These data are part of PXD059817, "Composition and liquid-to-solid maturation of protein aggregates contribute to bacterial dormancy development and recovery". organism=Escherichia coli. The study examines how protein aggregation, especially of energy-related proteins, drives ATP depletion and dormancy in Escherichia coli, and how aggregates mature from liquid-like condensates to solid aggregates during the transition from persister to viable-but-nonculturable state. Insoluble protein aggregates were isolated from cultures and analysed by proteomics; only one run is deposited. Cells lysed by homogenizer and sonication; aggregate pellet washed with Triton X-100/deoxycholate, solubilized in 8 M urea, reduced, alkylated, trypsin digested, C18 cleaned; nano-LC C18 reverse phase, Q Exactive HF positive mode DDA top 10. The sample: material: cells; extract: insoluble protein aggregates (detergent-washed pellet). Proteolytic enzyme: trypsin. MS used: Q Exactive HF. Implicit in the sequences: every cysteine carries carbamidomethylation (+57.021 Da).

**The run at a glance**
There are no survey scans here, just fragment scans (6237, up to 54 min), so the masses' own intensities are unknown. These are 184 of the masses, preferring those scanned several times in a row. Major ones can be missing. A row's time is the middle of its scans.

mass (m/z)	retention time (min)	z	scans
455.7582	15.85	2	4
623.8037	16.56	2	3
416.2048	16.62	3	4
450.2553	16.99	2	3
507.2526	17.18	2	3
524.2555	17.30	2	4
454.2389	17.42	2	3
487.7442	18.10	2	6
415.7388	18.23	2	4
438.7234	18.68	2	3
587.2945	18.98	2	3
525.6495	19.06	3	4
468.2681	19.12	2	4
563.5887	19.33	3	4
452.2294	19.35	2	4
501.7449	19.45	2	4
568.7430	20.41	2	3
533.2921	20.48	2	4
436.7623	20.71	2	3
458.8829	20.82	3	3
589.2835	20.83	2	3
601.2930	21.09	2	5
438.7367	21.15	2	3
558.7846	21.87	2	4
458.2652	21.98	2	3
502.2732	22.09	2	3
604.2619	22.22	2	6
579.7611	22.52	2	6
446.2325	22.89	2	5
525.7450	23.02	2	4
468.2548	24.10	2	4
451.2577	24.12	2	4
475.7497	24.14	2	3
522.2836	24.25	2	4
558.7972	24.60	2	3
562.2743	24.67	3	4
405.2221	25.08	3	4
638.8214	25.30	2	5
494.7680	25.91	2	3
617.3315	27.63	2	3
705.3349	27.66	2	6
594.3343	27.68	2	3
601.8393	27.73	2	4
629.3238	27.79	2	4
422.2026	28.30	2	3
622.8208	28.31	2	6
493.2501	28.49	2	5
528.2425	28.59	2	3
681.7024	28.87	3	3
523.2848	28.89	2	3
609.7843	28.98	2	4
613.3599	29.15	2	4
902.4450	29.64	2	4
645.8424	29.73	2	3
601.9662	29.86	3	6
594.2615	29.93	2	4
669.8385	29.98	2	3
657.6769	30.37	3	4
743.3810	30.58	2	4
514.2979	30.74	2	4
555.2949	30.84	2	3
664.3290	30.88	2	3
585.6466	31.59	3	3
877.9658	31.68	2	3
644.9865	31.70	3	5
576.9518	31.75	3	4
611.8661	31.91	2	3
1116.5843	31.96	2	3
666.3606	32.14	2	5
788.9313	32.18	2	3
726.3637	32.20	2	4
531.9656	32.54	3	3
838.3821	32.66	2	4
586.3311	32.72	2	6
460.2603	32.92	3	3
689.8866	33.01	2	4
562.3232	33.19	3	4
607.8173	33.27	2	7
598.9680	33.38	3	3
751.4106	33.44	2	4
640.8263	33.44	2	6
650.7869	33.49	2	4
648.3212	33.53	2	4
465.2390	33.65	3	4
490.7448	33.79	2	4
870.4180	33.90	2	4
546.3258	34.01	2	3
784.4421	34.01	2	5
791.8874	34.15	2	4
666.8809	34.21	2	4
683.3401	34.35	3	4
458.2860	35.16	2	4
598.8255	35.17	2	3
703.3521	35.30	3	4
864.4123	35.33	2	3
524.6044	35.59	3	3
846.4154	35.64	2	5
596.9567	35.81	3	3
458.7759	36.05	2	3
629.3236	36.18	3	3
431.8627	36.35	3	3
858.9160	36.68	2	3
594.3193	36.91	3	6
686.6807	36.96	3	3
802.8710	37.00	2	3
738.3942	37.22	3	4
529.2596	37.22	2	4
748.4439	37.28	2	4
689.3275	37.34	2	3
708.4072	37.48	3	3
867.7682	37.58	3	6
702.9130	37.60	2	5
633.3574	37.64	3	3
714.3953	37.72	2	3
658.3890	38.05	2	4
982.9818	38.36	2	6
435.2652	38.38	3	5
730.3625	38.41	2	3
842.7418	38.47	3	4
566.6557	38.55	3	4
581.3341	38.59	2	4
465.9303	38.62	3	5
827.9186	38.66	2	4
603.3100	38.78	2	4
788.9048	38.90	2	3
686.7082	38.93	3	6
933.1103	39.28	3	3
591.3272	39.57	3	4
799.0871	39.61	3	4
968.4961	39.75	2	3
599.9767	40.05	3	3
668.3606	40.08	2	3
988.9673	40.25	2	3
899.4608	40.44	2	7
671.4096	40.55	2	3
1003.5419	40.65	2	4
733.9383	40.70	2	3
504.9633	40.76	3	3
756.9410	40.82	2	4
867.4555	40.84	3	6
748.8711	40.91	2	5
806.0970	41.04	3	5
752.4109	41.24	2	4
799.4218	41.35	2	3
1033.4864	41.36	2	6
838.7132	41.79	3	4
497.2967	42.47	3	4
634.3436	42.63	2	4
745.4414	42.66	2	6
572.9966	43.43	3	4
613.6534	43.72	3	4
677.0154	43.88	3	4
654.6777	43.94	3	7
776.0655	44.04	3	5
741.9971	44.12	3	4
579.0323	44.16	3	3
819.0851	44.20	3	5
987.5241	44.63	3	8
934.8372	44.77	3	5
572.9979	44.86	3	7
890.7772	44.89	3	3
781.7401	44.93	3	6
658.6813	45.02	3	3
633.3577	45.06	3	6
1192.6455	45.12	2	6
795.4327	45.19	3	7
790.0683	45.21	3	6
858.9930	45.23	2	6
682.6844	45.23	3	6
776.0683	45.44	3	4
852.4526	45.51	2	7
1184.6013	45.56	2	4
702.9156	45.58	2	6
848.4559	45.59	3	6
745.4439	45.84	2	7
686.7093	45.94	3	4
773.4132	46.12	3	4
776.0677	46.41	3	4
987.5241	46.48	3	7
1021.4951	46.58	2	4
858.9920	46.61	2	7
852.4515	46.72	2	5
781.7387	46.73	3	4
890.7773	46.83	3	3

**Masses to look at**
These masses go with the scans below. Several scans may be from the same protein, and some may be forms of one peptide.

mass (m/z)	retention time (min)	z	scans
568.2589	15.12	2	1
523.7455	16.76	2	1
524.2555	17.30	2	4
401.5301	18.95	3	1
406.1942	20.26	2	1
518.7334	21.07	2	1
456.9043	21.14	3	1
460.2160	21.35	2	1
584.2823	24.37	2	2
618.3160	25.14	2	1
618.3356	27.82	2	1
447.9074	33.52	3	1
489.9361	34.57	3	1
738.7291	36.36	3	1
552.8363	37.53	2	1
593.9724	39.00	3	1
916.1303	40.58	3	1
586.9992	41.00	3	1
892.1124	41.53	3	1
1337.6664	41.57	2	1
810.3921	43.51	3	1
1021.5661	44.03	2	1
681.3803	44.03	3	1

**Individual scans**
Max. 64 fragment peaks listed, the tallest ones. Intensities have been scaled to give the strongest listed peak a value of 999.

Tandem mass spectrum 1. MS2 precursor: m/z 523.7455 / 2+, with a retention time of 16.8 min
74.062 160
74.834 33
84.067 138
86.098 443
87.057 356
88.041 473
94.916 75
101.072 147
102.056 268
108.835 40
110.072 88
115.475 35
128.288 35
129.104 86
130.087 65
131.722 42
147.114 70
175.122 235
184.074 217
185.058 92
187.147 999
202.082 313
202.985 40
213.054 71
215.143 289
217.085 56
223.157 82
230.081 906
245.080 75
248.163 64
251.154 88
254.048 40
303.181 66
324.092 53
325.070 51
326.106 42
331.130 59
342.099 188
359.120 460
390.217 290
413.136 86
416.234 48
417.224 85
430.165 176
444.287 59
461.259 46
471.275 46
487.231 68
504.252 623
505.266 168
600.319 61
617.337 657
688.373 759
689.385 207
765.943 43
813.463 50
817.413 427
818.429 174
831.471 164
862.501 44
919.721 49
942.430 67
Best hit: NDEALNSQR, probability 99%
Annotation:
74.062 160 n/a
74.834 33 n/a
84.067 138 n/a
86.098 443 immonium L/I
87.057 356 a1
88.041 473 immonium D
94.916 75 n/a
101.072 147 immonium Q
102.056 268 immonium E
108.835 40 n/a
110.072 88 n/a
115.475 35 n/a
128.288 35 n/a
129.104 86 n/a
130.087 65 n/a
131.722 42 n/a
147.114 70 n/a
175.122 235 y1
184.074 217 n/a
185.058 92 n/a
187.147 999 n/a
202.082 313 a2
202.985 40 n/a
213.054 71 b2-NH3
215.143 289 n/a
217.085 56 internal-DE-CO
223.157 82 n/a
230.081 906 b2
245.080 75 internal-DE
248.163 64 n/a
251.154 88 n/a
254.048 40 n/a
303.181 66 y2
324.092 53 n/a
325.070 51 n/a
326.106 42 n/a
331.130 59 a3
342.099 188 b3-NH3
359.120 460 b3
390.217 290 y3
413.136 86 b4-NH3
416.234 48 n/a
417.224 85 n/a
430.165 176 b4
444.287 59 n/a
461.259 46 n/a
471.275 46 n/a
487.231 68 y4-NH3
504.252 623 y4
505.266 168 n/a
600.319 61 y5-NH3
617.337 657 y5
688.373 759 y6
689.385 207 n/a
765.943 43 n/a
813.463 50 n/a
817.413 427 y7
818.429 174 n/a
831.471 164 n/a
862.501 44 n/a
919.721 49 n/a
942.430 67 n/a

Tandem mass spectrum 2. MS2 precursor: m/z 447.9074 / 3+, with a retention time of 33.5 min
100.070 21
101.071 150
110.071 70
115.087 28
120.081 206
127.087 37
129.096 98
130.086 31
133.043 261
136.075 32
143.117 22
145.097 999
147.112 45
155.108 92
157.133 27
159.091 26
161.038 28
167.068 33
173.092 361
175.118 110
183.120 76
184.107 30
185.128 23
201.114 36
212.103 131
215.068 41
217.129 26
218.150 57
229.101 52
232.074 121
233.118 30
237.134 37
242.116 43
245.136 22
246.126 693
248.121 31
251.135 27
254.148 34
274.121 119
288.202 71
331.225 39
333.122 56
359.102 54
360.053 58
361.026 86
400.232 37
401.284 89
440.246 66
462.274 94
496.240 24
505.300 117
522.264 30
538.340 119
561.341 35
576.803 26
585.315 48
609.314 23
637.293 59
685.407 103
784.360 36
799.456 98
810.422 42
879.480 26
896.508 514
Best hit: TACLPNFHLLR, probability 99%
Annotation:
100.070 21 n/a
101.071 150 n/a
110.071 70 immonium H
115.087 28 n/a
120.081 206 immonium F
127.087 37 n/a
129.096 98 n/a
130.086 31 n/a
133.043 261 immonium C(cam)
136.075 32 n/a
143.117 22 n/a
145.097 999 a2
147.112 45 n/a
155.108 92 n/a
157.133 27 n/a
159.091 26 n/a
161.038 28 n/a
167.068 33 n/a
173.092 361 b2
175.118 110 y1
183.120 76 n/a
184.107 30 internal-PN-CO
185.128 23 n/a
201.114 36 n/a
212.103 131 internal-PN
215.068 41 n/a
217.129 26 n/a
218.150 57 n/a
229.101 52 n/a
232.074 121 internal-AC
233.118 30 n/a
237.134 37 n/a
242.116 43 n/a
245.136 22 n/a
246.126 693 internal-CL-CO
248.121 31 n/a
251.135 27 n/a
254.148 34 n/a
274.121 119 internal-CL
288.202 71 y2
331.225 39 n/a
333.122 56 b3
359.102 54 n/a
360.053 58 n/a
361.026 86 n/a
400.232 37 y6(2+)
401.284 89 y3
440.246 66 y7-NH3(2+)
462.274 94 n/a
496.240 24 n/a
505.300 117 y8(2+)
522.264 30 n/a
538.340 119 y4
561.341 35 n/a
576.803 26 y9-NH3(2+)
585.315 48 y9(2+)
609.314 23 internal-PNFHL
637.293 59 n/a
685.407 103 y5
784.360 36 n/a
799.456 98 y6
810.422 42 n/a
879.480 26 y7-NH3
896.508 514 y7

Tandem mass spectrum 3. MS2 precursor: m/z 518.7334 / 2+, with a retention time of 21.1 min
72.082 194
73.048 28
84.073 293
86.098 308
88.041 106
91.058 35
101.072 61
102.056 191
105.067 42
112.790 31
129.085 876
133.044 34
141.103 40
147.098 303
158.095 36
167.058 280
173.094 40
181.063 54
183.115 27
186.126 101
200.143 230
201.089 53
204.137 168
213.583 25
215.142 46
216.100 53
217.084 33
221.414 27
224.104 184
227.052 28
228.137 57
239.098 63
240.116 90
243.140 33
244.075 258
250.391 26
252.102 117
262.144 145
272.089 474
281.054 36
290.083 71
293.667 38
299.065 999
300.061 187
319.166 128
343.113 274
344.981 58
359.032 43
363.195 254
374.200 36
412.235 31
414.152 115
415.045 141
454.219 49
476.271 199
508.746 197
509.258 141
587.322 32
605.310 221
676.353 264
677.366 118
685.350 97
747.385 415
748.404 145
Best hit: ECAAEITDK, probability 99%
Annotation:
72.082 194 n/a
73.048 28 n/a
84.073 293 n/a
86.098 308 immonium L/I
88.041 106 immonium D
91.058 35 n/a
101.072 61 n/a
102.056 191 a1
105.067 42 n/a
112.790 31 n/a
129.085 876 n/a
133.044 34 immonium C(cam)
141.103 40 n/a
147.098 303 n/a
158.095 36 n/a
167.058 280 n/a
173.094 40 n/a
181.063 54 n/a
183.115 27 n/a
186.126 101 n/a
200.143 230 n/a
201.089 53 n/a
204.137 168 n/a
213.583 25 n/a
215.142 46 n/a
216.100 53 n/a
217.084 33 n/a
221.414 27 n/a
224.104 184 n/a
227.052 28 n/a
228.137 57 n/a
239.098 63 n/a
240.116 90 n/a
243.140 33 n/a
244.075 258 n/a
250.391 26 n/a
252.102 117 n/a
262.144 145 y2
272.089 474 n/a
281.054 36 n/a
290.083 71 b2
293.667 38 n/a
299.065 999 n/a
300.061 187 n/a
319.166 128 n/a
343.113 274 b3-H2O
344.981 58 n/a
359.032 43 n/a
363.195 254 n/a
374.200 36 y7(2+)
412.235 31 n/a
414.152 115 b4-H2O
415.045 141 n/a
454.219 49 y8(2+)
476.271 199 y4
508.746 197 n/a
509.258 141 n/a
587.322 32 n/a
605.310 221 y5
676.353 264 y6
677.366 118 n/a
685.350 97 n/a
747.385 415 y7
748.404 145 n/a

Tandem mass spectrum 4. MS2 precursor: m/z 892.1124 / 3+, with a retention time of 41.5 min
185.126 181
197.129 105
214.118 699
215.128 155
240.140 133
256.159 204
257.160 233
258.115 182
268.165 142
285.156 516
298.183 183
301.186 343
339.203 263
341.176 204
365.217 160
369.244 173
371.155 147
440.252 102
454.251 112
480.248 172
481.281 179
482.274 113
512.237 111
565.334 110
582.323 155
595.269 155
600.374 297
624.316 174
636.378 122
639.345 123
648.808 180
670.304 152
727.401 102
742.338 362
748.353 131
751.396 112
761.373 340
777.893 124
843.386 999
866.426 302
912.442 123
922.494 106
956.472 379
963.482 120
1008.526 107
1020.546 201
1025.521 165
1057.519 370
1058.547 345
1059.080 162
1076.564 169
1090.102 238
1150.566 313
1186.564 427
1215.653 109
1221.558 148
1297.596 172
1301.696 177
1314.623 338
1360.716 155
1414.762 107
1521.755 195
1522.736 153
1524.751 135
Best hit: AAAAPVTGPLADDPIQETITFDDFAK, probability 99%
Annotation:
185.126 181 n/a
197.129 105 internal-PV
214.118 699 b3
215.128 155 n/a
240.140 133 n/a
256.159 204 n/a
257.160 233 a4
258.115 182 n/a
268.165 142 internal-APV
285.156 516 b4
298.183 183 n/a
301.186 343 n/a
339.203 263 internal-PIQ
341.176 204 n/a
365.217 160 y3
369.244 173 n/a
371.155 147 n/a
440.252 102 n/a
454.251 112 n/a
480.248 172 y4
481.281 179 b6
482.274 113 n/a
512.237 111 internal-PLADD
565.334 110 internal-PVTGPL
582.323 155 b7
595.269 155 y5
600.374 297 n/a
624.316 174 n/a
636.378 122 n/a
639.345 123 b8
648.808 180 y11-H2O(2+)
670.304 152 n/a
727.401 102 n/a
742.338 362 y6
748.353 131 n/a
751.396 112 n/a
761.373 340 n/a
777.893 124 n/a
843.386 999 y7
866.426 302 n/a
912.442 123 n/a
922.494 106 n/a
956.472 379 y8
963.482 120 n/a
1008.526 107 n/a
1020.546 201 n/a
1025.521 165 n/a
1057.519 370 y9
1058.547 345 n/a
1059.080 162 n/a
1076.564 169 n/a
1090.102 238 n/a
1150.566 313 b13
1186.564 427 y10
1215.653 109 n/a
1221.558 148 n/a
1297.596 172 y11-NH3
1301.696 177 n/a
1314.623 338 y11
1360.716 155 b15
1414.762 107 n/a
1521.755 195 n/a
1522.736 153 n/a
1524.751 135 y13

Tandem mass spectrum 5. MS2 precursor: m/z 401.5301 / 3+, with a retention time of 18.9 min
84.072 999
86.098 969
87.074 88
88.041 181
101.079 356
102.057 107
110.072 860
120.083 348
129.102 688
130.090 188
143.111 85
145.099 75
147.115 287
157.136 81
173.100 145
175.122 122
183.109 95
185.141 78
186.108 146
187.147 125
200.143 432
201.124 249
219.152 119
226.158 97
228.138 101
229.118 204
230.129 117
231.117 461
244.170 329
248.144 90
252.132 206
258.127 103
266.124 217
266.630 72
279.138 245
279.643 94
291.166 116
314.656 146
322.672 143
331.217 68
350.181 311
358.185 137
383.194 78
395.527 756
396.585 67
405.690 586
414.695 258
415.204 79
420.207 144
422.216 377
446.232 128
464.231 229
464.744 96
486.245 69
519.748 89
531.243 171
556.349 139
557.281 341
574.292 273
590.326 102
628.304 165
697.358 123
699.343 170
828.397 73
Best hit: QFVEAAHESGK, probability 99%
Annotation:
84.072 999 n/a
86.098 969 n/a
87.074 88 n/a
88.041 181 n/a
101.079 356 n/a
102.057 107 n/a
110.072 860 immonium H
120.083 348 immonium F
129.102 688 y1-H2O
130.090 188 n/a
143.111 85 n/a
145.099 75 n/a
147.115 287 y1
157.136 81 n/a
173.100 145 n/a
175.122 122 n/a
183.109 95 n/a
185.141 78 n/a
186.108 146 n/a
187.147 125 n/a
200.143 432 n/a
201.124 249 n/a
219.152 119 n/a
226.158 97 n/a
228.138 101 n/a
229.118 204 n/a
230.129 117 n/a
231.117 461 n/a
244.170 329 n/a
248.144 90 n/a
252.132 206 n/a
258.127 103 b2-H2O
266.124 217 n/a
266.630 72 n/a
279.138 245 y5(2+)
279.643 94 n/a
291.166 116 y3
314.656 146 y6(2+)
322.672 143 n/a
331.217 68 n/a
350.181 311 n/a
358.185 137 n/a
383.194 78 n/a
395.527 756 p-H2O(3+)
396.585 67 n/a
405.690 586 y8-H2O(2+)
414.695 258 y8(2+)
415.204 79 n/a
420.207 144 y4
422.216 377 n/a
446.232 128 n/a
464.231 229 y9(2+)
464.744 96 n/a
486.245 69 n/a
519.748 89 n/a
531.243 171 n/a
556.349 139 n/a
557.281 341 n/a
574.292 273 n/a
590.326 102 n/a
628.304 165 y6
697.358 123 n/a
699.343 170 y7
828.397 73 n/a

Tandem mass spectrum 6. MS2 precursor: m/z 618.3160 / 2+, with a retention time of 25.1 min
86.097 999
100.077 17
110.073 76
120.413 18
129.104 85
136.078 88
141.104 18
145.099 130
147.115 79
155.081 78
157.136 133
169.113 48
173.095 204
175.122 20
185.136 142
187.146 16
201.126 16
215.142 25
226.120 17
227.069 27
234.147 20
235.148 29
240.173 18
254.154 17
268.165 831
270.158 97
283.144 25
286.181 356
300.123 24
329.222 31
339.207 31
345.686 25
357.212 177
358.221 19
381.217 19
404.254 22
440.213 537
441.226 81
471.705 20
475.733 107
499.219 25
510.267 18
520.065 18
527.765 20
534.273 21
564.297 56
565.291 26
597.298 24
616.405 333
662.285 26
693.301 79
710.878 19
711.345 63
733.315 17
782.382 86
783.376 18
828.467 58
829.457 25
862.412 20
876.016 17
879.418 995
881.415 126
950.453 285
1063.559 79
Best hit: ATIAPANSEYAK, probability 99%
Annotation:
86.097 999 immonium L/I
100.077 17 n/a
110.073 76 n/a
120.413 18 n/a
129.104 85 y1-H2O
136.078 88 immonium Y
141.104 18 n/a
145.099 130 a2
147.115 79 y1
155.081 78 b2-H2O
157.136 133 n/a
169.113 48 n/a
173.095 204 b2
175.122 20 n/a
185.136 142 n/a
187.146 16 internal-TI-CO
201.126 16 y2-NH3
215.142 25 internal-TI
226.120 17 n/a
227.069 27 n/a
234.147 20 n/a
235.148 29 n/a
240.173 18 n/a
254.154 17 n/a
268.165 831 b3-H2O
270.158 97 n/a
283.144 25 internal-PAN
286.181 356 b3
300.123 24 n/a
329.222 31 a4
339.207 31 b4-H2O
345.686 25 n/a
357.212 177 b4
358.221 19 n/a
381.217 19 y3
404.254 22 n/a
440.213 537 y8(2+)
441.226 81 n/a
471.705 20 n/a
475.733 107 y9(2+)
499.219 25 internal-PANSE
510.267 18 y4
520.065 18 n/a
527.765 20 n/a
534.273 21 n/a
564.297 56 n/a
565.291 26 n/a
597.298 24 y5
616.405 333 n/a
662.285 26 internal-PANSEY
693.301 79 n/a
710.878 19 n/a
711.345 63 y6
733.315 17 n/a
782.382 86 y7
783.376 18 n/a
828.467 58 n/a
829.457 25 n/a
862.412 20 y8-NH3
876.016 17 n/a
879.418 995 y8
881.415 126 n/a
950.453 285 y9
1063.559 79 y10

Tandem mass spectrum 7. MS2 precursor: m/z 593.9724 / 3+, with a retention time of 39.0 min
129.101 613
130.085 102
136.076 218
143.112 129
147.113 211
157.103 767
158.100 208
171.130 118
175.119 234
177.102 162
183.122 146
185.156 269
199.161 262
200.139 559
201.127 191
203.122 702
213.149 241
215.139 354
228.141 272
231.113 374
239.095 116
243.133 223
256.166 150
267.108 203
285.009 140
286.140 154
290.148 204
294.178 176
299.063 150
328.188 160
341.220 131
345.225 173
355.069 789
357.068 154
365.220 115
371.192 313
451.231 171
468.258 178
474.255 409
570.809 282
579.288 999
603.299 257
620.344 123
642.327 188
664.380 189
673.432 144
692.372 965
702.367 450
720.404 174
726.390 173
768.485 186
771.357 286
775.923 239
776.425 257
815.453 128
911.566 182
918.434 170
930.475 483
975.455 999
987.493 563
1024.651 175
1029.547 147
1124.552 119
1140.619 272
Best hit: HELAQLLGFENYAFK, probability 99%
Annotation:
129.101 613 y1-H2O
130.085 102 y1-NH3
136.076 218 immonium Y
143.112 129 n/a
147.113 211 y1
157.103 767 n/a
158.100 208 n/a
171.130 118 n/a
175.119 234 n/a
177.102 162 n/a
183.122 146 n/a
185.156 269 n/a
199.161 262 n/a
200.139 559 n/a
201.127 191 n/a
203.122 702 n/a
213.149 241 n/a
215.139 354 n/a
228.141 272 n/a
231.113 374 n/a
239.095 116 n/a
243.133 223 n/a
256.166 150 n/a
267.108 203 b2
285.009 140 n/a
286.140 154 n/a
290.148 204 b5(2+)
294.178 176 y2
299.063 150 n/a
328.188 160 n/a
341.220 131 n/a
345.225 173 n/a
355.069 789 n/a
357.068 154 n/a
365.220 115 y3
371.192 313 n/a
451.231 171 b4
468.258 178 n/a
474.255 409 n/a
570.809 282 n/a
579.288 999 b5
603.299 257 n/a
620.344 123 n/a
642.327 188 y5
664.380 189 a6
673.432 144 n/a
692.372 965 b6
702.367 450 n/a
720.404 174 n/a
726.390 173 n/a
768.485 186 n/a
771.357 286 y6
775.923 239 n/a
776.425 257 n/a
815.453 128 n/a
911.566 182 n/a
918.434 170 y7
930.475 483 n/a
975.455 999 y8
987.493 563 n/a
1024.651 175 n/a
1029.547 147 n/a
1124.552 119 n/a
1140.619 272 n/a

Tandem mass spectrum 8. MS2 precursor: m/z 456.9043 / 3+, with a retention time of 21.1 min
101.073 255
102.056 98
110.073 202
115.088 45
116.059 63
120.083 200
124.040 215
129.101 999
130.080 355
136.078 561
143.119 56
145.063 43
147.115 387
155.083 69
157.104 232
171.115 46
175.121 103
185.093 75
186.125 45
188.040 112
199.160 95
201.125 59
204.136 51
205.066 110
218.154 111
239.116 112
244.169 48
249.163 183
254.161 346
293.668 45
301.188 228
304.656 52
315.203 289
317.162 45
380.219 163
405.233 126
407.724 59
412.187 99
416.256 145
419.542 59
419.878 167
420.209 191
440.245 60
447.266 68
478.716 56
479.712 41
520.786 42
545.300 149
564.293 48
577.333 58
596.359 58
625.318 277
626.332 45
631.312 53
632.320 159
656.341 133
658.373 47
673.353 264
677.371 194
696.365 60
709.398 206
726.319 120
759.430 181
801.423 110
Best hit: RPWQGAQETPAK, probability 99%
Annotation:
101.073 255 immonium Q
102.056 98 immonium E
110.073 202 n/a
115.088 45 n/a
116.059 63 n/a
120.083 200 n/a
124.040 215 n/a
129.101 999 n/a
130.080 355 n/a
136.078 561 n/a
143.119 56 n/a
145.063 43 n/a
147.115 387 y1
155.083 69 n/a
157.104 232 n/a
171.115 46 n/a
175.121 103 n/a
185.093 75 n/a
186.125 45 n/a
188.040 112 n/a
199.160 95 n/a
201.125 59 y2-NH3
204.136 51 n/a
205.066 110 n/a
218.154 111 y2
239.116 112 n/a
244.169 48 n/a
249.163 183 n/a
254.161 346 b2
293.668 45 n/a
301.188 228 n/a
304.656 52 b5-NH3(2+)
315.203 289 y3
317.162 45 n/a
380.219 163 n/a
405.233 126 n/a
407.724 59 n/a
412.187 99 n/a
416.256 145 y4
419.542 59 n/a
419.878 167 n/a
420.209 191 n/a
440.245 60 b3
447.266 68 n/a
478.716 56 n/a
479.712 41 n/a
520.786 42 n/a
545.300 149 y5
564.293 48 n/a
577.333 58 n/a
596.359 58 n/a
625.318 277 b5
626.332 45 n/a
631.312 53 n/a
632.320 159 n/a
656.341 133 y6-NH3
658.373 47 n/a
673.353 264 y6
677.371 194 n/a
696.365 60 b6
709.398 206 n/a
726.319 120 n/a
759.430 181 n/a
801.423 110 y8

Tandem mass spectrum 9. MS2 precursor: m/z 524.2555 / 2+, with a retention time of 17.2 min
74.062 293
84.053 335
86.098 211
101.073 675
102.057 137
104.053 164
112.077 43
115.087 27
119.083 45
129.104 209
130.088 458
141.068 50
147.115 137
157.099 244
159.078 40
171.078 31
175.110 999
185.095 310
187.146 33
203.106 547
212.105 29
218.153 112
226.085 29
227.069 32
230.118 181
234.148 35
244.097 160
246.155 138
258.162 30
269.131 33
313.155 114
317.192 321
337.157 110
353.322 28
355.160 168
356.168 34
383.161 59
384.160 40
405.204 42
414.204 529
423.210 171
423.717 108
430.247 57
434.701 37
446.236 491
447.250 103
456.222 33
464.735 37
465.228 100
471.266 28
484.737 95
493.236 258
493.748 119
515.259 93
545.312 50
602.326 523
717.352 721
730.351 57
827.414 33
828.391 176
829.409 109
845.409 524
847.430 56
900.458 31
Best hit: TTQDGVEAAR, probability 99%
Annotation:
74.062 293 n/a
84.053 335 n/a
86.098 211 n/a
101.073 675 n/a
102.057 137 n/a
104.053 164 n/a
112.077 43 n/a
115.087 27 n/a
119.083 45 n/a
129.104 209 n/a
130.088 458 n/a
141.068 50 n/a
147.115 137 n/a
157.099 244 n/a
159.078 40 n/a
171.078 31 n/a
175.110 999 a2
185.095 310 b2-H2O
187.146 33 n/a
203.106 547 b2
212.105 29 n/a
218.153 112 n/a
226.085 29 n/a
227.069 32 n/a
230.118 181 n/a
234.148 35 n/a
244.097 160 n/a
246.155 138 y2
258.162 30 n/a
269.131 33 n/a
313.155 114 b3-H2O
317.192 321 y3
337.157 110 n/a
353.322 28 n/a
355.160 168 n/a
356.168 34 n/a
383.161 59 n/a
384.160 40 n/a
405.204 42 n/a
414.204 529 y8-H2O(2+)
423.210 171 y8(2+)
423.717 108 n/a
430.247 57 n/a
434.701 37 n/a
446.236 491 y4
447.250 103 n/a
456.222 33 n/a
464.735 37 y9-H2O(2+)
465.228 100 y9-NH3(2+)
471.266 28 n/a
484.737 95 n/a
493.236 258 n/a
493.748 119 n/a
515.259 93 p-H2O(2+)
545.312 50 y5
602.326 523 y6
717.352 721 y7
730.351 57 n/a
827.414 33 y8-H2O
828.391 176 y8-NH3
829.409 109 n/a
845.409 524 y8
847.430 56 n/a
900.458 31 n/a

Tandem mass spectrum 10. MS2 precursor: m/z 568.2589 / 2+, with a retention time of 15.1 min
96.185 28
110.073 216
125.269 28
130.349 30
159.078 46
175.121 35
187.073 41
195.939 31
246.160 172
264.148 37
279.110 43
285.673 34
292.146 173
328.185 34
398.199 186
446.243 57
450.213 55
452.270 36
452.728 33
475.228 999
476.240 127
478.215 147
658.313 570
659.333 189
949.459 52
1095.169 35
Best hit: GEPGHPDAEAR, probability 99%
Annotation:
96.185 28 n/a
110.073 216 immonium H
125.269 28 n/a
130.349 30 n/a
159.078 46 a2
175.121 35 y1
187.073 41 b2
195.939 31 n/a
246.160 172 y2
264.148 37 n/a
279.110 43 n/a
285.673 34 n/a
292.146 173 internal-PGH
328.185 34 n/a
398.199 186 y7(2+)
446.243 57 y4
450.213 55 a5
452.270 36 n/a
452.728 33 n/a
475.228 999 y9(2+)
476.240 127 n/a
478.215 147 b5
658.313 570 y6
659.333 189 n/a
949.459 52 y9
1095.169 35 n/a

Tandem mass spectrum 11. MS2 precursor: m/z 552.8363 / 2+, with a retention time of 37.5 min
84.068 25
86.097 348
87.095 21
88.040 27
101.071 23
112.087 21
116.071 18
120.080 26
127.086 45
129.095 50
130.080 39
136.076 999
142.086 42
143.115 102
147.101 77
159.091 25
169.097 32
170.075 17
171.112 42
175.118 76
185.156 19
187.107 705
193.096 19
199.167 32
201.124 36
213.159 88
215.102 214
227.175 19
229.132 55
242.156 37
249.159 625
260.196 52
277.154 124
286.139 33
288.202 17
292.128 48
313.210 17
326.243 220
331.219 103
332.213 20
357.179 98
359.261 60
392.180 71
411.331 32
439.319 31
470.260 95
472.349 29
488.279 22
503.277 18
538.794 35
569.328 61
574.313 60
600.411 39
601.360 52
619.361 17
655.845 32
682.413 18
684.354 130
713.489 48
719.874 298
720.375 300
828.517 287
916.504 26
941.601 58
Best hit: YLDIQIVLK, probability 99%
Annotation:
84.068 25 n/a
86.097 348 immonium L/I
87.095 21 n/a
88.040 27 immonium D
101.071 23 immonium Q
112.087 21 n/a
116.071 18 n/a
120.080 26 n/a
127.086 45 n/a
129.095 50 n/a
130.080 39 n/a
136.076 999 immonium Y
142.086 42 n/a
143.115 102 n/a
147.101 77 n/a
159.091 25 n/a
169.097 32 n/a
170.075 17 n/a
171.112 42 n/a
175.118 76 n/a
185.156 19 n/a
187.107 705 n/a
193.096 19 n/a
199.167 32 n/a
201.124 36 n/a
213.159 88 internal-IV
215.102 214 n/a
227.175 19 n/a
229.132 55 n/a
242.156 37 n/a
249.159 625 a2
260.196 52 y2
277.154 124 b2
286.139 33 n/a
288.202 17 n/a
292.128 48 n/a
313.210 17 n/a
326.243 220 internal-IVL
331.219 103 n/a
332.213 20 n/a
357.179 98 internal-DIQ
359.261 60 y3
392.180 71 b3
411.331 32 n/a
439.319 31 n/a
470.260 95 internal-LDIQ
472.349 29 y4
488.279 22 n/a
503.277 18 n/a
538.794 35 n/a
569.328 61 n/a
574.313 60 n/a
600.411 39 y5
601.360 52 n/a
619.361 17 n/a
655.845 32 n/a
682.413 18 n/a
684.354 130 n/a
713.489 48 y6
719.874 298 n/a
720.375 300 n/a
828.517 287 y7
916.504 26 n/a
941.601 58 y8

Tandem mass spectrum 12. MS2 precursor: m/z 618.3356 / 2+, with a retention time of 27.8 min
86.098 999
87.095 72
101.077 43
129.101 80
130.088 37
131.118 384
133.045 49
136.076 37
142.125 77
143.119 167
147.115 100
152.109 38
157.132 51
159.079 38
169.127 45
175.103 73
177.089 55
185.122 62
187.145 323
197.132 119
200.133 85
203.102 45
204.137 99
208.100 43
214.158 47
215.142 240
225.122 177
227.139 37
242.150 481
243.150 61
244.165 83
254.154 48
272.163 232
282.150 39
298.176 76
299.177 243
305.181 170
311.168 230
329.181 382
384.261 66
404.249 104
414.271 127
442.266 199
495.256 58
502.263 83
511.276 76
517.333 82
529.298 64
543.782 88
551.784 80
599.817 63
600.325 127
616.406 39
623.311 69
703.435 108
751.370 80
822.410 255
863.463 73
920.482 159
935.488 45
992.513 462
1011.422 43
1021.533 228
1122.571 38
Best hit: LTTGCSVIVTGK, probability 99%
Annotation:
86.098 999 immonium L/I
87.095 72 n/a
101.077 43 n/a
129.101 80 y1-H2O
130.088 37 y1-NH3
131.118 384 n/a
133.045 49 n/a
136.076 37 n/a
142.125 77 n/a
143.119 167 n/a
147.115 100 y1
152.109 38 n/a
157.132 51 n/a
159.079 38 n/a
169.127 45 n/a
175.103 73 n/a
177.089 55 n/a
185.122 62 n/a
187.145 323 a2
197.132 119 b2-H2O
200.133 85 n/a
203.102 45 n/a
204.137 99 y2
208.100 43 n/a
214.158 47 n/a
215.142 240 b2
225.122 177 n/a
227.139 37 n/a
242.150 481 n/a
243.150 61 n/a
244.165 83 n/a
254.154 48 n/a
272.163 232 n/a
282.150 39 n/a
298.176 76 b3-H2O
299.177 243 n/a
305.181 170 y3
311.168 230 n/a
329.181 382 n/a
384.261 66 n/a
404.249 104 y4
414.271 127 n/a
442.266 199 n/a
495.256 58 n/a
502.263 83 y10-H2O(2+)
511.276 76 y10(2+)
517.333 82 y5
529.298 64 n/a
543.782 88 n/a
551.784 80 n/a
599.817 63 n/a
600.325 127 n/a
616.406 39 y6
623.311 69 n/a
703.435 108 y7
751.370 80 n/a
822.410 255 n/a
863.463 73 y8
920.482 159 y9
935.488 45 n/a
992.513 462 n/a
1011.422 43 n/a
1021.533 228 y10
1122.571 38 y11
Apparently also in the isolation window: LQGIAQQNSFK, 2+, precursor 617.33. Ions: b2 242.150, y4 495.256, y5 623.311, y6 751.370, y7 822.410, y8 935.488, y9 992.513

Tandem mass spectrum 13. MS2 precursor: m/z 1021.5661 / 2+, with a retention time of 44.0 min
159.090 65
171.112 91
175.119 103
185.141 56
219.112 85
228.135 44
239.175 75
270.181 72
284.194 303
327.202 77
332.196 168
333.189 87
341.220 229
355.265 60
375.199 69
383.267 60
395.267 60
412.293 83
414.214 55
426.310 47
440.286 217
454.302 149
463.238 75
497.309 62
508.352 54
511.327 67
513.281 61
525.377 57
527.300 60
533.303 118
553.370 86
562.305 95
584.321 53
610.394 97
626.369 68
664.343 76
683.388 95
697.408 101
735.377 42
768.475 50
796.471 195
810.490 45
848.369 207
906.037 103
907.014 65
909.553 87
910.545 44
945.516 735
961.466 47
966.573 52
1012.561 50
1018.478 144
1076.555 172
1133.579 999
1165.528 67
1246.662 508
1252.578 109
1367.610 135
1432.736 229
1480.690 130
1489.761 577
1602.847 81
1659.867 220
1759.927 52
Best hit: VAIVGLGWLGMPLAMSLSAR, probability 99%
Annotation:
159.090 65 immonium W
171.112 91 b2
175.119 103 y1
185.141 56 n/a
219.112 85 n/a
228.135 44 internal-GLG
239.175 75 n/a
270.181 72 internal-IVG
284.194 303 b3
327.202 77 internal-VGLG
332.196 168 n/a
333.189 87 y3
341.220 229 internal-AIVG
355.265 60 n/a
375.199 69 n/a
383.267 60 b4
395.267 60 n/a
412.293 83 a5
414.214 55 internal-GLGW
426.310 47 n/a
440.286 217 b5
454.302 149 n/a
463.238 75 n/a
497.309 62 n/a
508.352 54 n/a
511.327 67 n/a
513.281 61 n/a
525.377 57 a6
527.300 60 n/a
533.303 118 y5
553.370 86 b6
562.305 95 n/a
584.321 53 n/a
610.394 97 b7
626.369 68 n/a
664.343 76 y6
683.388 95 n/a
697.408 101 n/a
735.377 42 y7
768.475 50 a8
796.471 195 b8
810.490 45 n/a
848.369 207 n/a
906.037 103 n/a
907.014 65 n/a
909.553 87 b9
910.545 44 n/a
945.516 735 y9
961.466 47 n/a
966.573 52 b10
1012.561 50 p-H2O(2+)
1018.478 144 n/a
1076.555 172 y10
1133.579 999 y11
1165.528 67 n/a
1246.662 508 y12
1252.578 109 n/a
1367.610 135 n/a
1432.736 229 y13
1480.690 130 n/a
1489.761 577 y14
1602.847 81 y15
1659.867 220 y16
1759.927 52 n/a
Apparently also in the isolation window: AFIMVLDSFGIGATEDAER, 2+, precursor 1021.50. Ions: b2 219.112, b3 332.196, y3 375.199, b4 463.238, b5 562.305, y8 848.369, y10 1018.478, y12 1252.578, y13 1367.610, y14 1480.690

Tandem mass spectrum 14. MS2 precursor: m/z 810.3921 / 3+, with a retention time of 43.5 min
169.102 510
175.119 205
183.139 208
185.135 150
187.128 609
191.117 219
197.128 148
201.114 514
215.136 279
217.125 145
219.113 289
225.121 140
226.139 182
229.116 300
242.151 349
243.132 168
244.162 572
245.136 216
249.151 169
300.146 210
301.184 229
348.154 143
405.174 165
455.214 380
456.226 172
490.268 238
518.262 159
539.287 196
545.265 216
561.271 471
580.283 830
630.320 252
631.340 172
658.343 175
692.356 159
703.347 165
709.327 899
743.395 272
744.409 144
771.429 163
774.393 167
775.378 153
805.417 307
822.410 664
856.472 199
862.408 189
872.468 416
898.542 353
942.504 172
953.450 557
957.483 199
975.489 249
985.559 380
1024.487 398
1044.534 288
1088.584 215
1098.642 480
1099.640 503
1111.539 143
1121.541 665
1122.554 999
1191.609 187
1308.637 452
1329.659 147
Best hit: DIVYFHSLFWPAMLEGSNFR, probability 99%
Annotation:
169.102 510 n/a
175.119 205 y1
183.139 208 n/a
185.135 150 n/a
187.128 609 n/a
191.117 219 n/a
197.128 148 n/a
201.114 514 n/a
215.136 279 n/a
217.125 145 n/a
219.113 289 n/a
225.121 140 n/a
226.139 182 n/a
229.116 300 b2
242.151 349 n/a
243.132 168 n/a
244.162 572 n/a
245.136 216 n/a
249.151 169 n/a
300.146 210 n/a
301.184 229 n/a
348.154 143 n/a
405.174 165 n/a
455.214 380 n/a
456.226 172 n/a
490.268 238 n/a
518.262 159 n/a
539.287 196 n/a
545.265 216 n/a
561.271 471 y10(2+)
580.283 830 y5
630.320 252 n/a
631.340 172 n/a
658.343 175 n/a
692.356 159 n/a
703.347 165 b11(2+)
709.327 899 y6
743.395 272 n/a
744.409 144 n/a
771.429 163 n/a
774.393 167 n/a
775.378 153 b6
805.417 307 n/a
822.410 664 y7
856.472 199 n/a
862.408 189 b7
872.468 416 n/a
898.542 353 n/a
942.504 172 n/a
953.450 557 y8
957.483 199 b8-H2O
975.489 249 b8
985.559 380 n/a
1024.487 398 y9
1044.534 288 n/a
1088.584 215 n/a
1098.642 480 n/a
1099.640 503 n/a
1111.539 143 n/a
1121.541 665 y10
1122.554 999 b9
1191.609 187 n/a
1308.637 452 b10
1329.659 147 n/a

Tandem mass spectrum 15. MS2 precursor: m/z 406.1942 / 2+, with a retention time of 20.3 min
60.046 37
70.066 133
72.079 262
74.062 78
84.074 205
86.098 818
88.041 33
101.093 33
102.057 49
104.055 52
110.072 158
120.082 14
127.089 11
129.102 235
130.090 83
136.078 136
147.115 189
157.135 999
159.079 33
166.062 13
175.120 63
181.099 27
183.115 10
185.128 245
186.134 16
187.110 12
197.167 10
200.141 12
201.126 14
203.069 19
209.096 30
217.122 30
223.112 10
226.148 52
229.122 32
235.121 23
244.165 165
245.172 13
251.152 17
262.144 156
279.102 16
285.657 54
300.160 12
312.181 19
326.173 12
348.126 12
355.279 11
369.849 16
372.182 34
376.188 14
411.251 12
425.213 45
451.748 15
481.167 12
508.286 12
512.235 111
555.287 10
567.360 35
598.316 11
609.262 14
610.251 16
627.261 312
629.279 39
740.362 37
Best hit: ALDSYDK, probability 90%
Annotation:
60.046 37 immonium S
70.066 133 n/a
72.079 262 n/a
74.062 78 n/a
84.074 205 n/a
86.098 818 immonium L/I
88.041 33 immonium D
101.093 33 n/a
102.057 49 n/a
104.055 52 n/a
110.072 158 n/a
120.082 14 n/a
127.089 11 n/a
129.102 235 y1-H2O
130.090 83 n/a
136.078 136 immonium Y
147.115 189 y1
157.135 999 a2
159.079 33 n/a
166.062 13 n/a
175.120 63 n/a
181.099 27 n/a
183.115 10 n/a
185.128 245 b2
186.134 16 b2 13C
187.110 12 n/a
197.167 10 n/a
200.141 12 n/a
201.126 14 internal-LD-CO
203.069 19 internal-DS
209.096 30 n/a
217.122 30 n/a
223.112 10 n/a
226.148 52 n/a
229.122 32 internal-LD
235.121 23 n/a
244.165 165 n/a
245.172 13 n/a
251.152 17 n/a
262.144 156 y2
279.102 16 internal-YD
285.657 54 n/a
300.160 12 b3
312.181 19 n/a
326.173 12 n/a
348.126 12 n/a
355.279 11 n/a
369.849 16 n/a
372.182 34 n/a
376.188 14 n/a
411.251 12 n/a
425.213 45 y3
451.748 15 n/a
481.167 12 n/a
508.286 12 n/a
512.235 111 y4
555.287 10 n/a
567.360 35 n/a
598.316 11 n/a
609.262 14 y5-H2O
610.251 16 y5-NH3
627.261 312 y5
629.279 39 n/a
740.362 37 y6

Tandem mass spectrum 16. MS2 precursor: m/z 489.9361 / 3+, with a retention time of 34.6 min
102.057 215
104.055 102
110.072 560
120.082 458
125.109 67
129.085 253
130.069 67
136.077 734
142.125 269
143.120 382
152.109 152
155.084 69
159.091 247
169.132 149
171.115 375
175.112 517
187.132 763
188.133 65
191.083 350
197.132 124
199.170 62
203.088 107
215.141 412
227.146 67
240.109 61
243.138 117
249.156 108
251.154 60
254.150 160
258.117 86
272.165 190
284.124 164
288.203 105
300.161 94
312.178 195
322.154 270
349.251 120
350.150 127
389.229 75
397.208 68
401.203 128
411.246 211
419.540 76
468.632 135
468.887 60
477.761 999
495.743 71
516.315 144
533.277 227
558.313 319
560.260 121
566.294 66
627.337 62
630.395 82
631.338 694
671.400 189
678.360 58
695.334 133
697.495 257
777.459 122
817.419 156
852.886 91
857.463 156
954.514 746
Best hit: LTGLEPGELFVHR, probability 99%
Annotation:
102.057 215 n/a
104.055 102 n/a
110.072 560 immonium H
120.082 458 immonium F
125.109 67 n/a
129.085 253 n/a
130.069 67 n/a
136.077 734 n/a
142.125 269 n/a
143.120 382 n/a
152.109 152 n/a
155.084 69 n/a
159.091 247 n/a
169.132 149 n/a
171.115 375 n/a
175.112 517 n/a
187.132 763 n/a
188.133 65 n/a
191.083 350 n/a
197.132 124 b2-H2O
199.170 62 n/a
203.088 107 n/a
215.141 412 b2
227.146 67 n/a
240.109 61 n/a
243.138 117 n/a
249.156 108 n/a
251.154 60 n/a
254.150 160 b3-H2O
258.117 86 n/a
272.165 190 n/a
284.124 164 internal-EPG
288.203 105 n/a
300.161 94 n/a
312.178 195 y2
322.154 270 n/a
349.251 120 n/a
350.150 127 n/a
389.229 75 n/a
397.208 68 internal-GLEP
401.203 128 internal-TGLE
411.246 211 y3
419.540 76 n/a
468.632 135 n/a
468.887 60 n/a
477.761 999 y8(2+)
495.743 71 n/a
516.315 144 n/a
533.277 227 y9-H2O(2+)
558.313 319 y4
560.260 121 n/a
566.294 66 n/a
627.337 62 y11(2+)
630.395 82 n/a
631.338 694 n/a
671.400 189 y5
678.360 58 n/a
695.334 133 n/a
697.495 257 n/a
777.459 122 n/a
817.419 156 n/a
852.886 91 n/a
857.463 156 y7
954.514 746 y8

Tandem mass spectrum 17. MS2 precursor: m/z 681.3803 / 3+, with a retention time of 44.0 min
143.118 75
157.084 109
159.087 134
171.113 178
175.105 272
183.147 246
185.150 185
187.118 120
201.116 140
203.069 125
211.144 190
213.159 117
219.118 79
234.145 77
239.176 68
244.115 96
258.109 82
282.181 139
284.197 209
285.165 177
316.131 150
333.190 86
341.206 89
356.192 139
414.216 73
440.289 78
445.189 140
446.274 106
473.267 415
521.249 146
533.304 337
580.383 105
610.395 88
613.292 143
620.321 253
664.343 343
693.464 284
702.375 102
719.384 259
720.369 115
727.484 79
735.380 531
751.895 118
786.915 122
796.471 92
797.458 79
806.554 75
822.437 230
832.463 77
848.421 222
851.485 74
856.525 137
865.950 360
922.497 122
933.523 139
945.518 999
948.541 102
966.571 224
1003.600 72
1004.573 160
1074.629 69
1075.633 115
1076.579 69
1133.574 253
The same neutral mass as scan 13, in a different charge state and at about the same time. Shared peaks include that scan's b10, y3, y5, y6, y7, y9, y10 and y11.
Best hit: VAIVGLGWLGMPLAMSLSAR, probability 99%
Annotation:
143.118 75 a2
157.084 109 n/a
159.087 134 n/a
171.113 178 b2
175.105 272 n/a
183.147 246 n/a
185.150 185 n/a
187.118 120 n/a
201.116 140 n/a
203.069 125 n/a
211.144 190 n/a
213.159 117 n/a
219.118 79 n/a
234.145 77 n/a
239.176 68 n/a
244.115 96 n/a
258.109 82 n/a
282.181 139 internal-PLA
284.197 209 b3
285.165 177 n/a
316.131 150 n/a
333.190 86 y3
341.206 89 n/a
356.192 139 n/a
414.216 73 internal-GLGW
440.289 78 b5
445.189 140 n/a
446.274 106 y4
473.267 415 y9(2+)
521.249 146 n/a
533.304 337 y5
580.383 105 n/a
610.395 88 b7
613.292 143 n/a
620.321 253 n/a
664.343 343 y6
693.464 284 n/a
702.375 102 n/a
719.384 259 n/a
720.369 115 n/a
727.484 79 n/a
735.380 531 y7
751.895 118 n/a
786.915 122 n/a
796.471 92 b8
797.458 79 n/a
806.554 75 n/a
822.437 230 n/a
832.463 77 n/a
848.421 222 n/a
851.485 74 n/a
856.525 137 n/a
865.950 360 n/a
922.497 122 n/a
933.523 139 n/a
945.518 999 y9
948.541 102 n/a
966.571 224 b10
1003.600 72 n/a
1004.573 160 n/a
1074.629 69 n/a
1075.633 115 n/a
1076.579 69 y10
1133.574 253 y11

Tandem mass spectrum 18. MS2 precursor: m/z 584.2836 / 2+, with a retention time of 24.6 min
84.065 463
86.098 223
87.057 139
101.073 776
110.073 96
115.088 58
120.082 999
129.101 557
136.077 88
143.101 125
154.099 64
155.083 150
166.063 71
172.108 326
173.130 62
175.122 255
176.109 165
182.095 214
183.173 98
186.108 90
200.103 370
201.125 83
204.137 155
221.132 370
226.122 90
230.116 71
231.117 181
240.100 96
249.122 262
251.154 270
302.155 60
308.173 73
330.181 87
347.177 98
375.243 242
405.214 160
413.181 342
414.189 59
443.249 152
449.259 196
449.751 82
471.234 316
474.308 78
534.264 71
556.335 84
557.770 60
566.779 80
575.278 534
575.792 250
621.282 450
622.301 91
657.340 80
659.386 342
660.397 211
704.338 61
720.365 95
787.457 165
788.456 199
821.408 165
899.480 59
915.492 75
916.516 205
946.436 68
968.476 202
Best hit: QAFTVSESNKG, probability 99%
Annotation:
84.065 463 n/a
86.098 223 n/a
87.057 139 immonium N
101.073 776 a1
110.073 96 n/a
115.088 58 n/a
120.082 999 immonium F
129.101 557 n/a
136.077 88 n/a
143.101 125 n/a
154.099 64 n/a
155.083 150 n/a
166.063 71 n/a
172.108 326 a2
173.130 62 n/a
175.122 255 n/a
176.109 165 n/a
182.095 214 b2-H2O
183.173 98 n/a
186.108 90 n/a
200.103 370 b2
201.125 83 n/a
204.137 155 y2
221.132 370 n/a
226.122 90 n/a
230.116 71 n/a
231.117 181 n/a
240.100 96 n/a
249.122 262 n/a
251.154 270 n/a
302.155 60 n/a
308.173 73 n/a
330.181 87 internal-SNK
347.177 98 b3
375.243 242 n/a
405.214 160 y4
413.181 342 n/a
414.189 59 n/a
443.249 152 n/a
449.259 196 n/a
449.751 82 n/a
471.234 316 n/a
474.308 78 n/a
534.264 71 y5
556.335 84 n/a
557.770 60 n/a
566.779 80 n/a
575.278 534 p-H2O(2+)
575.792 250 n/a
621.282 450 y6
622.301 91 n/a
657.340 80 n/a
659.386 342 n/a
660.397 211 n/a
704.338 61 n/a
720.365 95 y7
787.457 165 n/a
788.456 199 n/a
821.408 165 y8
899.480 59 n/a
915.492 75 n/a
916.516 205 n/a
946.436 68 b9-H2O
968.476 202 y9

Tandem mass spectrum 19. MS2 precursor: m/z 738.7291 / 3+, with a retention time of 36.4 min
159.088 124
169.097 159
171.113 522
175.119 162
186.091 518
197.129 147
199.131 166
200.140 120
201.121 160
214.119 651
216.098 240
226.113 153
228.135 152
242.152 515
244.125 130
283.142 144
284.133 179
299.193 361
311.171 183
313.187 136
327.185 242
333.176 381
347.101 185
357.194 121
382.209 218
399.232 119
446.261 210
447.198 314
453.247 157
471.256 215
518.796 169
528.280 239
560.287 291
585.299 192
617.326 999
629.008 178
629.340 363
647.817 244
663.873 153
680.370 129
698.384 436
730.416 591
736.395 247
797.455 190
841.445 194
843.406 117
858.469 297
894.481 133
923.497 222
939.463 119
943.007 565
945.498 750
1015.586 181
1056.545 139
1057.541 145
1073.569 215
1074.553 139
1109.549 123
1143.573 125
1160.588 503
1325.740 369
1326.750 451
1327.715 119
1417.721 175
Best hit: VAAASAGGIVGSLSQSQLGNLGEK, probability 99%
Annotation:
159.088 124 n/a
169.097 159 n/a
171.113 522 b2
175.119 162 n/a
186.091 518 n/a
197.129 147 n/a
199.131 166 n/a
200.140 120 internal-NL-CO
201.121 160 n/a
214.119 651 internal-AAA
216.098 240 internal-SQ
226.113 153 n/a
228.135 152 internal-NL
242.152 515 b3
244.125 130 n/a
283.142 144 n/a
284.133 179 n/a
299.193 361 n/a
311.171 183 n/a
313.187 136 b4
327.185 242 n/a
333.176 381 y3
347.101 185 n/a
357.194 121 y7-NH3(2+)
382.209 218 b5-H2O
399.232 119 n/a
446.261 210 y4
447.198 314 n/a
453.247 157 b6-H2O
471.256 215 b6
518.796 169 n/a
528.280 239 b7
560.287 291 n/a
585.299 192 b8
617.326 999 y6
629.008 178 n/a
629.340 363 n/a
647.817 244 n/a
663.873 153 n/a
680.370 129 b9-H2O
698.384 436 b9
730.416 591 y7
736.395 247 n/a
797.455 190 b10
841.445 194 y8-NH3
843.406 117 n/a
858.469 297 y8
894.481 133 n/a
923.497 222 b12-H2O
939.463 119 n/a
943.007 565 n/a
945.498 750 y9
1015.586 181 n/a
1056.545 139 y10-NH3
1057.541 145 y10-NH3 13C
1073.569 215 y10
1074.553 139 n/a
1109.549 123 n/a
1143.573 125 y11-NH3
1160.588 503 y11
1325.740 369 n/a
1326.750 451 n/a
1327.715 119 n/a
1417.721 175 y14

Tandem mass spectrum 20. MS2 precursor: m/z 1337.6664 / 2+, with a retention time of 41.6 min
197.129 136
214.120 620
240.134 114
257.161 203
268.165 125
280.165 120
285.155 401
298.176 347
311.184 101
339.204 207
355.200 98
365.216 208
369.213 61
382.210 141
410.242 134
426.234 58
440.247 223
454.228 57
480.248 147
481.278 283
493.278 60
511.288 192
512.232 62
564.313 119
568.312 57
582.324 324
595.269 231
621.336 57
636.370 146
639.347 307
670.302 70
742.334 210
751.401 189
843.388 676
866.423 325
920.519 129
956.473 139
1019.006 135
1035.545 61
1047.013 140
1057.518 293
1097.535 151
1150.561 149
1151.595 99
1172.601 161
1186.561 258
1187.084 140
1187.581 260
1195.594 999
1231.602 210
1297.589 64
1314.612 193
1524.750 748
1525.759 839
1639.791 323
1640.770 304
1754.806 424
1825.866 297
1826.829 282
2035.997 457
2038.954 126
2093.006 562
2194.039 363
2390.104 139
The same neutral mass as scan 4, at another charge and at about the same time. Shared peaks include that scan's y5, y6, y7, y8, y9, y10, y11 and y13.
Best hit: AAAAPVTGPLADDPIQETITFDDFAK, probability 99%
Annotation:
197.129 136 internal-PV
214.120 620 b3
240.134 114 internal-AAP
257.161 203 a4
268.165 125 internal-APV
280.165 120 internal-PVT-H2O
285.155 401 b4
298.176 347 internal-PVT
311.184 101 n/a
339.204 207 internal-PIQ
355.200 98 internal-PVTG
365.216 208 y3
369.213 61 internal-APVT
382.210 141 b5
410.242 134 n/a
426.234 58 n/a
440.247 223 n/a
454.228 57 internal-DPIQ
480.248 147 y4
481.278 283 b6
493.278 60 n/a
511.288 192 n/a
512.232 62 internal-PLADD
564.313 119 b7-H2O
568.312 57 n/a
582.324 324 b7
595.269 231 y5
621.336 57 b8-H2O
636.370 146 n/a
639.347 307 b8
670.302 70 n/a
742.334 210 y6
751.401 189 n/a
843.388 676 y7
866.423 325 n/a
920.519 129 b11
956.473 139 y8
1019.006 135 n/a
1035.545 61 b12
1047.013 140 y19(2+)
1057.518 293 y9
1097.535 151 y20(2+)
1150.561 149 b13
1151.595 99 n/a
1172.601 161 n/a
1186.561 258 y10
1187.084 140 y22-NH3(2+)
1187.581 260 y22-NH3(2+) 13C
1195.594 999 y22(2+)
1231.602 210 n/a
1297.589 64 y11-NH3
1314.612 193 y11
1524.750 748 y13
1525.759 839 y13 13C
1639.791 323 y14
1640.770 304 n/a
1754.806 424 y15
1825.866 297 y16
1826.829 282 n/a
2035.997 457 y18
2038.954 126 n/a
2093.006 562 y19
2194.039 363 y20
2390.104 139 n/a

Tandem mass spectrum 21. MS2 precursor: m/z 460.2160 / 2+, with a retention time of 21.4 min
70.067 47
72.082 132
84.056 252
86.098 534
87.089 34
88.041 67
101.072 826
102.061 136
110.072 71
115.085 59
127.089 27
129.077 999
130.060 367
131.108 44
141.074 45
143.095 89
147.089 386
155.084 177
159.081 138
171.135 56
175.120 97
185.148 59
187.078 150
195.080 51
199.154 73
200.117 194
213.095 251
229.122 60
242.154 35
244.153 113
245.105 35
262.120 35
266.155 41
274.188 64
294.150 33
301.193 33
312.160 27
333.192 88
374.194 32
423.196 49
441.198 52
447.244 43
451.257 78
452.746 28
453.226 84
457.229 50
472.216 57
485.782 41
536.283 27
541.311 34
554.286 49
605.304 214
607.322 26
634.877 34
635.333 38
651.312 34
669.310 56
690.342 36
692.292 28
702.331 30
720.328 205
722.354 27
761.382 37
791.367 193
Best hit: GAADGTNWK, probability 99%
Annotation:
70.067 47 n/a
72.082 132 n/a
84.056 252 n/a
86.098 534 n/a
87.089 34 n/a
88.041 67 n/a
101.072 826 a2
102.061 136 n/a
110.072 71 n/a
115.085 59 n/a
127.089 27 n/a
129.077 999 n/a
130.060 367 n/a
131.108 44 n/a
141.074 45 n/a
143.095 89 n/a
147.089 386 n/a
155.084 177 n/a
159.081 138 n/a
171.135 56 n/a
175.120 97 n/a
185.148 59 n/a
187.078 150 n/a
195.080 51 n/a
199.154 73 n/a
200.117 194 n/a
213.095 251 n/a
229.122 60 n/a
242.154 35 n/a
244.153 113 n/a
245.105 35 n/a
262.120 35 n/a
266.155 41 n/a
274.188 64 n/a
294.150 33 y5-H2O(2+)
301.193 33 n/a
312.160 27 n/a
333.192 88 y2
374.194 32 n/a
423.196 49 y8-NH3(2+)
441.198 52 n/a
447.244 43 n/a
451.257 78 n/a
452.746 28 n/a
453.226 84 n/a
457.229 50 n/a
472.216 57 n/a
485.782 41 n/a
536.283 27 n/a
541.311 34 n/a
554.286 49 n/a
605.304 214 y5
607.322 26 n/a
634.877 34 n/a
635.333 38 n/a
651.312 34 n/a
669.310 56 n/a
690.342 36 n/a
692.292 28 n/a
702.331 30 n/a
720.328 205 y6
722.354 27 n/a
761.382 37 n/a
791.367 193 y7

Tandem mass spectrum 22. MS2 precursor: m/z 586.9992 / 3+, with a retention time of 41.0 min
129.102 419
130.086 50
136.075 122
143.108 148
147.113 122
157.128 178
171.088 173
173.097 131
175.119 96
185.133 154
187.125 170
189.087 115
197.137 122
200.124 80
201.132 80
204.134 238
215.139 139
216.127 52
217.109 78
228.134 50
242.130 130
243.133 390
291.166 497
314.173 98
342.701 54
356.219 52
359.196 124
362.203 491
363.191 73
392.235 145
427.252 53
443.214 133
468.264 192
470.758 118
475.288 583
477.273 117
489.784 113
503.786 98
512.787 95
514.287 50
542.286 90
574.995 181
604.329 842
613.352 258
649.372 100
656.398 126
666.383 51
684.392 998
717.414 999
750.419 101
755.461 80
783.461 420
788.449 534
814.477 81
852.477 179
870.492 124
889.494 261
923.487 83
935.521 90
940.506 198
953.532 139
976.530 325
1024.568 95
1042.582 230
Best hit: KILEEAVSTALELASGK, probability 99%
Annotation:
129.102 419 y1-H2O
130.086 50 y1-NH3
136.075 122 n/a
143.108 148 n/a
147.113 122 y1
157.128 178 n/a
171.088 173 n/a
173.097 131 n/a
175.119 96 n/a
185.133 154 n/a
187.125 170 n/a
189.087 115 internal-ST
197.137 122 n/a
200.124 80 n/a
201.132 80 n/a
204.134 238 y2
215.139 139 internal-LE-CO
216.127 52 n/a
217.109 78 n/a
228.134 50 n/a
242.130 130 n/a
243.133 390 internal-LE
291.166 497 y3
314.173 98 internal-ALE
342.701 54 b6(2+)
356.219 52 internal-ILE
359.196 124 n/a
362.203 491 y4
363.191 73 n/a
392.235 145 b7(2+)
427.252 53 internal-ALEL
443.214 133 internal-LEEA
468.264 192 n/a
470.758 118 n/a
475.288 583 y5
477.273 117 b9-H2O(2+)
489.784 113 n/a
503.786 98 n/a
512.787 95 b10-H2O(2+)
514.287 50 n/a
542.286 90 n/a
574.995 181 n/a
604.329 842 y6
613.352 258 b5
649.372 100 n/a
656.398 126 a6
666.383 51 b6-H2O
684.392 998 b6
717.414 999 y7
750.419 101 n/a
755.461 80 a7
783.461 420 b7
788.449 534 y8
814.477 81 n/a
852.477 179 b8-H2O
870.492 124 b8
889.494 261 y9
923.487 83 n/a
935.521 90 n/a
940.506 198 n/a
953.532 139 b9-H2O
976.530 325 y10
1024.568 95 b10-H2O
1042.582 230 b10

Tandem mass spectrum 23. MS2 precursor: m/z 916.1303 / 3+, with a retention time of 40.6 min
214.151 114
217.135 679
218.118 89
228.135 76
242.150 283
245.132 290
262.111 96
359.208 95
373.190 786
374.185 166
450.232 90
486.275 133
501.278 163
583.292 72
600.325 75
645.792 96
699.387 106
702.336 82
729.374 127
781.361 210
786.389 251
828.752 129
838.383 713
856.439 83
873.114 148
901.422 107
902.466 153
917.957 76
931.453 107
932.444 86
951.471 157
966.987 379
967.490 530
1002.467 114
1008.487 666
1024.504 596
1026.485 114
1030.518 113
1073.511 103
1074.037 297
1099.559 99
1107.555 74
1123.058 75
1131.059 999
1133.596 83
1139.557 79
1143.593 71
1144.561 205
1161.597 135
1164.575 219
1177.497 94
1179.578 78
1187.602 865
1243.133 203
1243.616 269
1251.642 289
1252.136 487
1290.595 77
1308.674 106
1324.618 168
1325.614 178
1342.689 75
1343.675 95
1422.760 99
Best hit: MLQLNVDERPLICGVGLGGYWAER, probability 99%
Annotation:
214.151 114 n/a
217.135 679 a2
218.118 89 n/a
228.135 76 internal-LN
242.150 283 internal-LQ
245.132 290 b2
262.111 96 n/a
359.208 95 n/a
373.190 786 b3
374.185 166 n/a
450.232 90 n/a
486.275 133 b4
501.278 163 n/a
583.292 72 b5-NH3
600.325 75 b5
645.792 96 n/a
699.387 106 b6
702.336 82 n/a
729.374 127 n/a
781.361 210 y6
786.389 251 n/a
828.752 129 n/a
838.383 713 y7
856.439 83 n/a
873.114 148 n/a
901.422 107 n/a
902.466 153 y16(2+)
917.957 76 n/a
931.453 107 n/a
932.444 86 n/a
951.471 157 y8
966.987 379 y17(2+)
967.490 530 y17(2+) 13C
1002.467 114 n/a
1008.487 666 y9
1024.504 596 y18(2+)
1026.485 114 n/a
1030.518 113 n/a
1073.511 103 n/a
1074.037 297 y19(2+)
1099.559 99 b9
1107.555 74 y10
1123.058 75 n/a
1131.059 999 y20(2+)
1133.596 83 n/a
1139.557 79 n/a
1143.593 71 n/a
1144.561 205 n/a
1161.597 135 n/a
1164.575 219 y11
1177.497 94 n/a
1179.578 78 b10-NH3
1187.602 865 y21(2+)
1243.133 203 y22-NH3(2+)
1243.616 269 n/a
1251.642 289 y22(2+)
1252.136 487 y22(2+) 13C
1290.595 77 n/a
1308.674 106 n/a
1324.618 168 y12
1325.614 178 y12 13C
1342.689 75 n/a
1343.675 95 n/a
1422.760 99 b12

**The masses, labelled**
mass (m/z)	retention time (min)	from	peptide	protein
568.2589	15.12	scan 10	GEPGHPDAEAR	mglB
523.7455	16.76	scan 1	NDEALNSQR	ycfP
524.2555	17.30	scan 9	TTQDGVEAAR	yeeZ
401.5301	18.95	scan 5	QFVEAAHESGK	ygjR
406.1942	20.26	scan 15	ALDSYDK	mglB
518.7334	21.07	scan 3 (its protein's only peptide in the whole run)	ECAAEITDK	rlmM (rests on one peptide)
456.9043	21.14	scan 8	RPWQGAQETPAK	galT
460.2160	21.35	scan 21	GAADGTNWK	mglB
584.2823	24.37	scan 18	QAFTVSESNKG	tolQ
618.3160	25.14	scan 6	ATIAPANSEYAK	loiP
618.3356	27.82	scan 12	LTTGCSVIVTGK	asnS
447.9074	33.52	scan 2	TACLPNFHLLR	ygjR
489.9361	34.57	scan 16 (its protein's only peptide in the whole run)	LTGLEPGELFVHR	can (rests on one peptide)
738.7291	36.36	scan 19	VAAASAGGIVGSLSQSQLGNLGEK	loiP
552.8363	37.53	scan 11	YLDIQIVLK	tabA
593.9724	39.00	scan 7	HELAQLLGFENYAFK	prlC
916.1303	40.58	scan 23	MLQLNVDERPLICGVGLGGYWAER	ycfP
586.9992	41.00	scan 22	KILEEAVSTALELASGK	pmbA
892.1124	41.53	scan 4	AAAAPVTGPLADDPIQETITFDDFAK	metG
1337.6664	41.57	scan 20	AAAAPVTGPLADDPIQETITFDDFAK	metG
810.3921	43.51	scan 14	DIVYFHSLFWPAMLEGSNFR	metG
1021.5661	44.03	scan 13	VAIVGLGWLGMPLAMSLSAR	yeeZ
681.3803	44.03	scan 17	VAIVGLGWLGMPLAMSLSAR	yeeZ

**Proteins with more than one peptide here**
- Scans 1 and 23: 2 peptides of UPF0227 protein YcfP (ycfP, P0A8E3). These scans cover residues 53-76 and 134-142 of its 180 residues.
- Scans 2 and 5: 2 peptides of Uncharacterized oxidoreductase YgjR (ygjR, P42599). These scans cover residues 15-25 and 123-133 of its 328 residues.
- Scans 4, 14 and 20: 2 peptides of Methionine--tRNA ligase (metG, P00959). These scans cover residues 297-316 and 553-578 of its 677 residues.
- Scans 6 and 19: 2 peptides of Metalloprotease LoiP (loiP, P25894). These scans cover residues 60-71 and 155-178 of its 252 residues.
- Scans 9, 13 and 17: 2 peptides of Protein YeeZ (yeeZ, P0AD13). These scans cover residues 4-23 and 32-41 of its 274 residues.
- Scans 10, 15 and 21: 3 peptides of D-galactose/methyl-galactoside binding periplasmic protein MglB (mglB, P0AEE5). These scans cover residues 121-127, 171-181 and 300-308 of its 332 residues.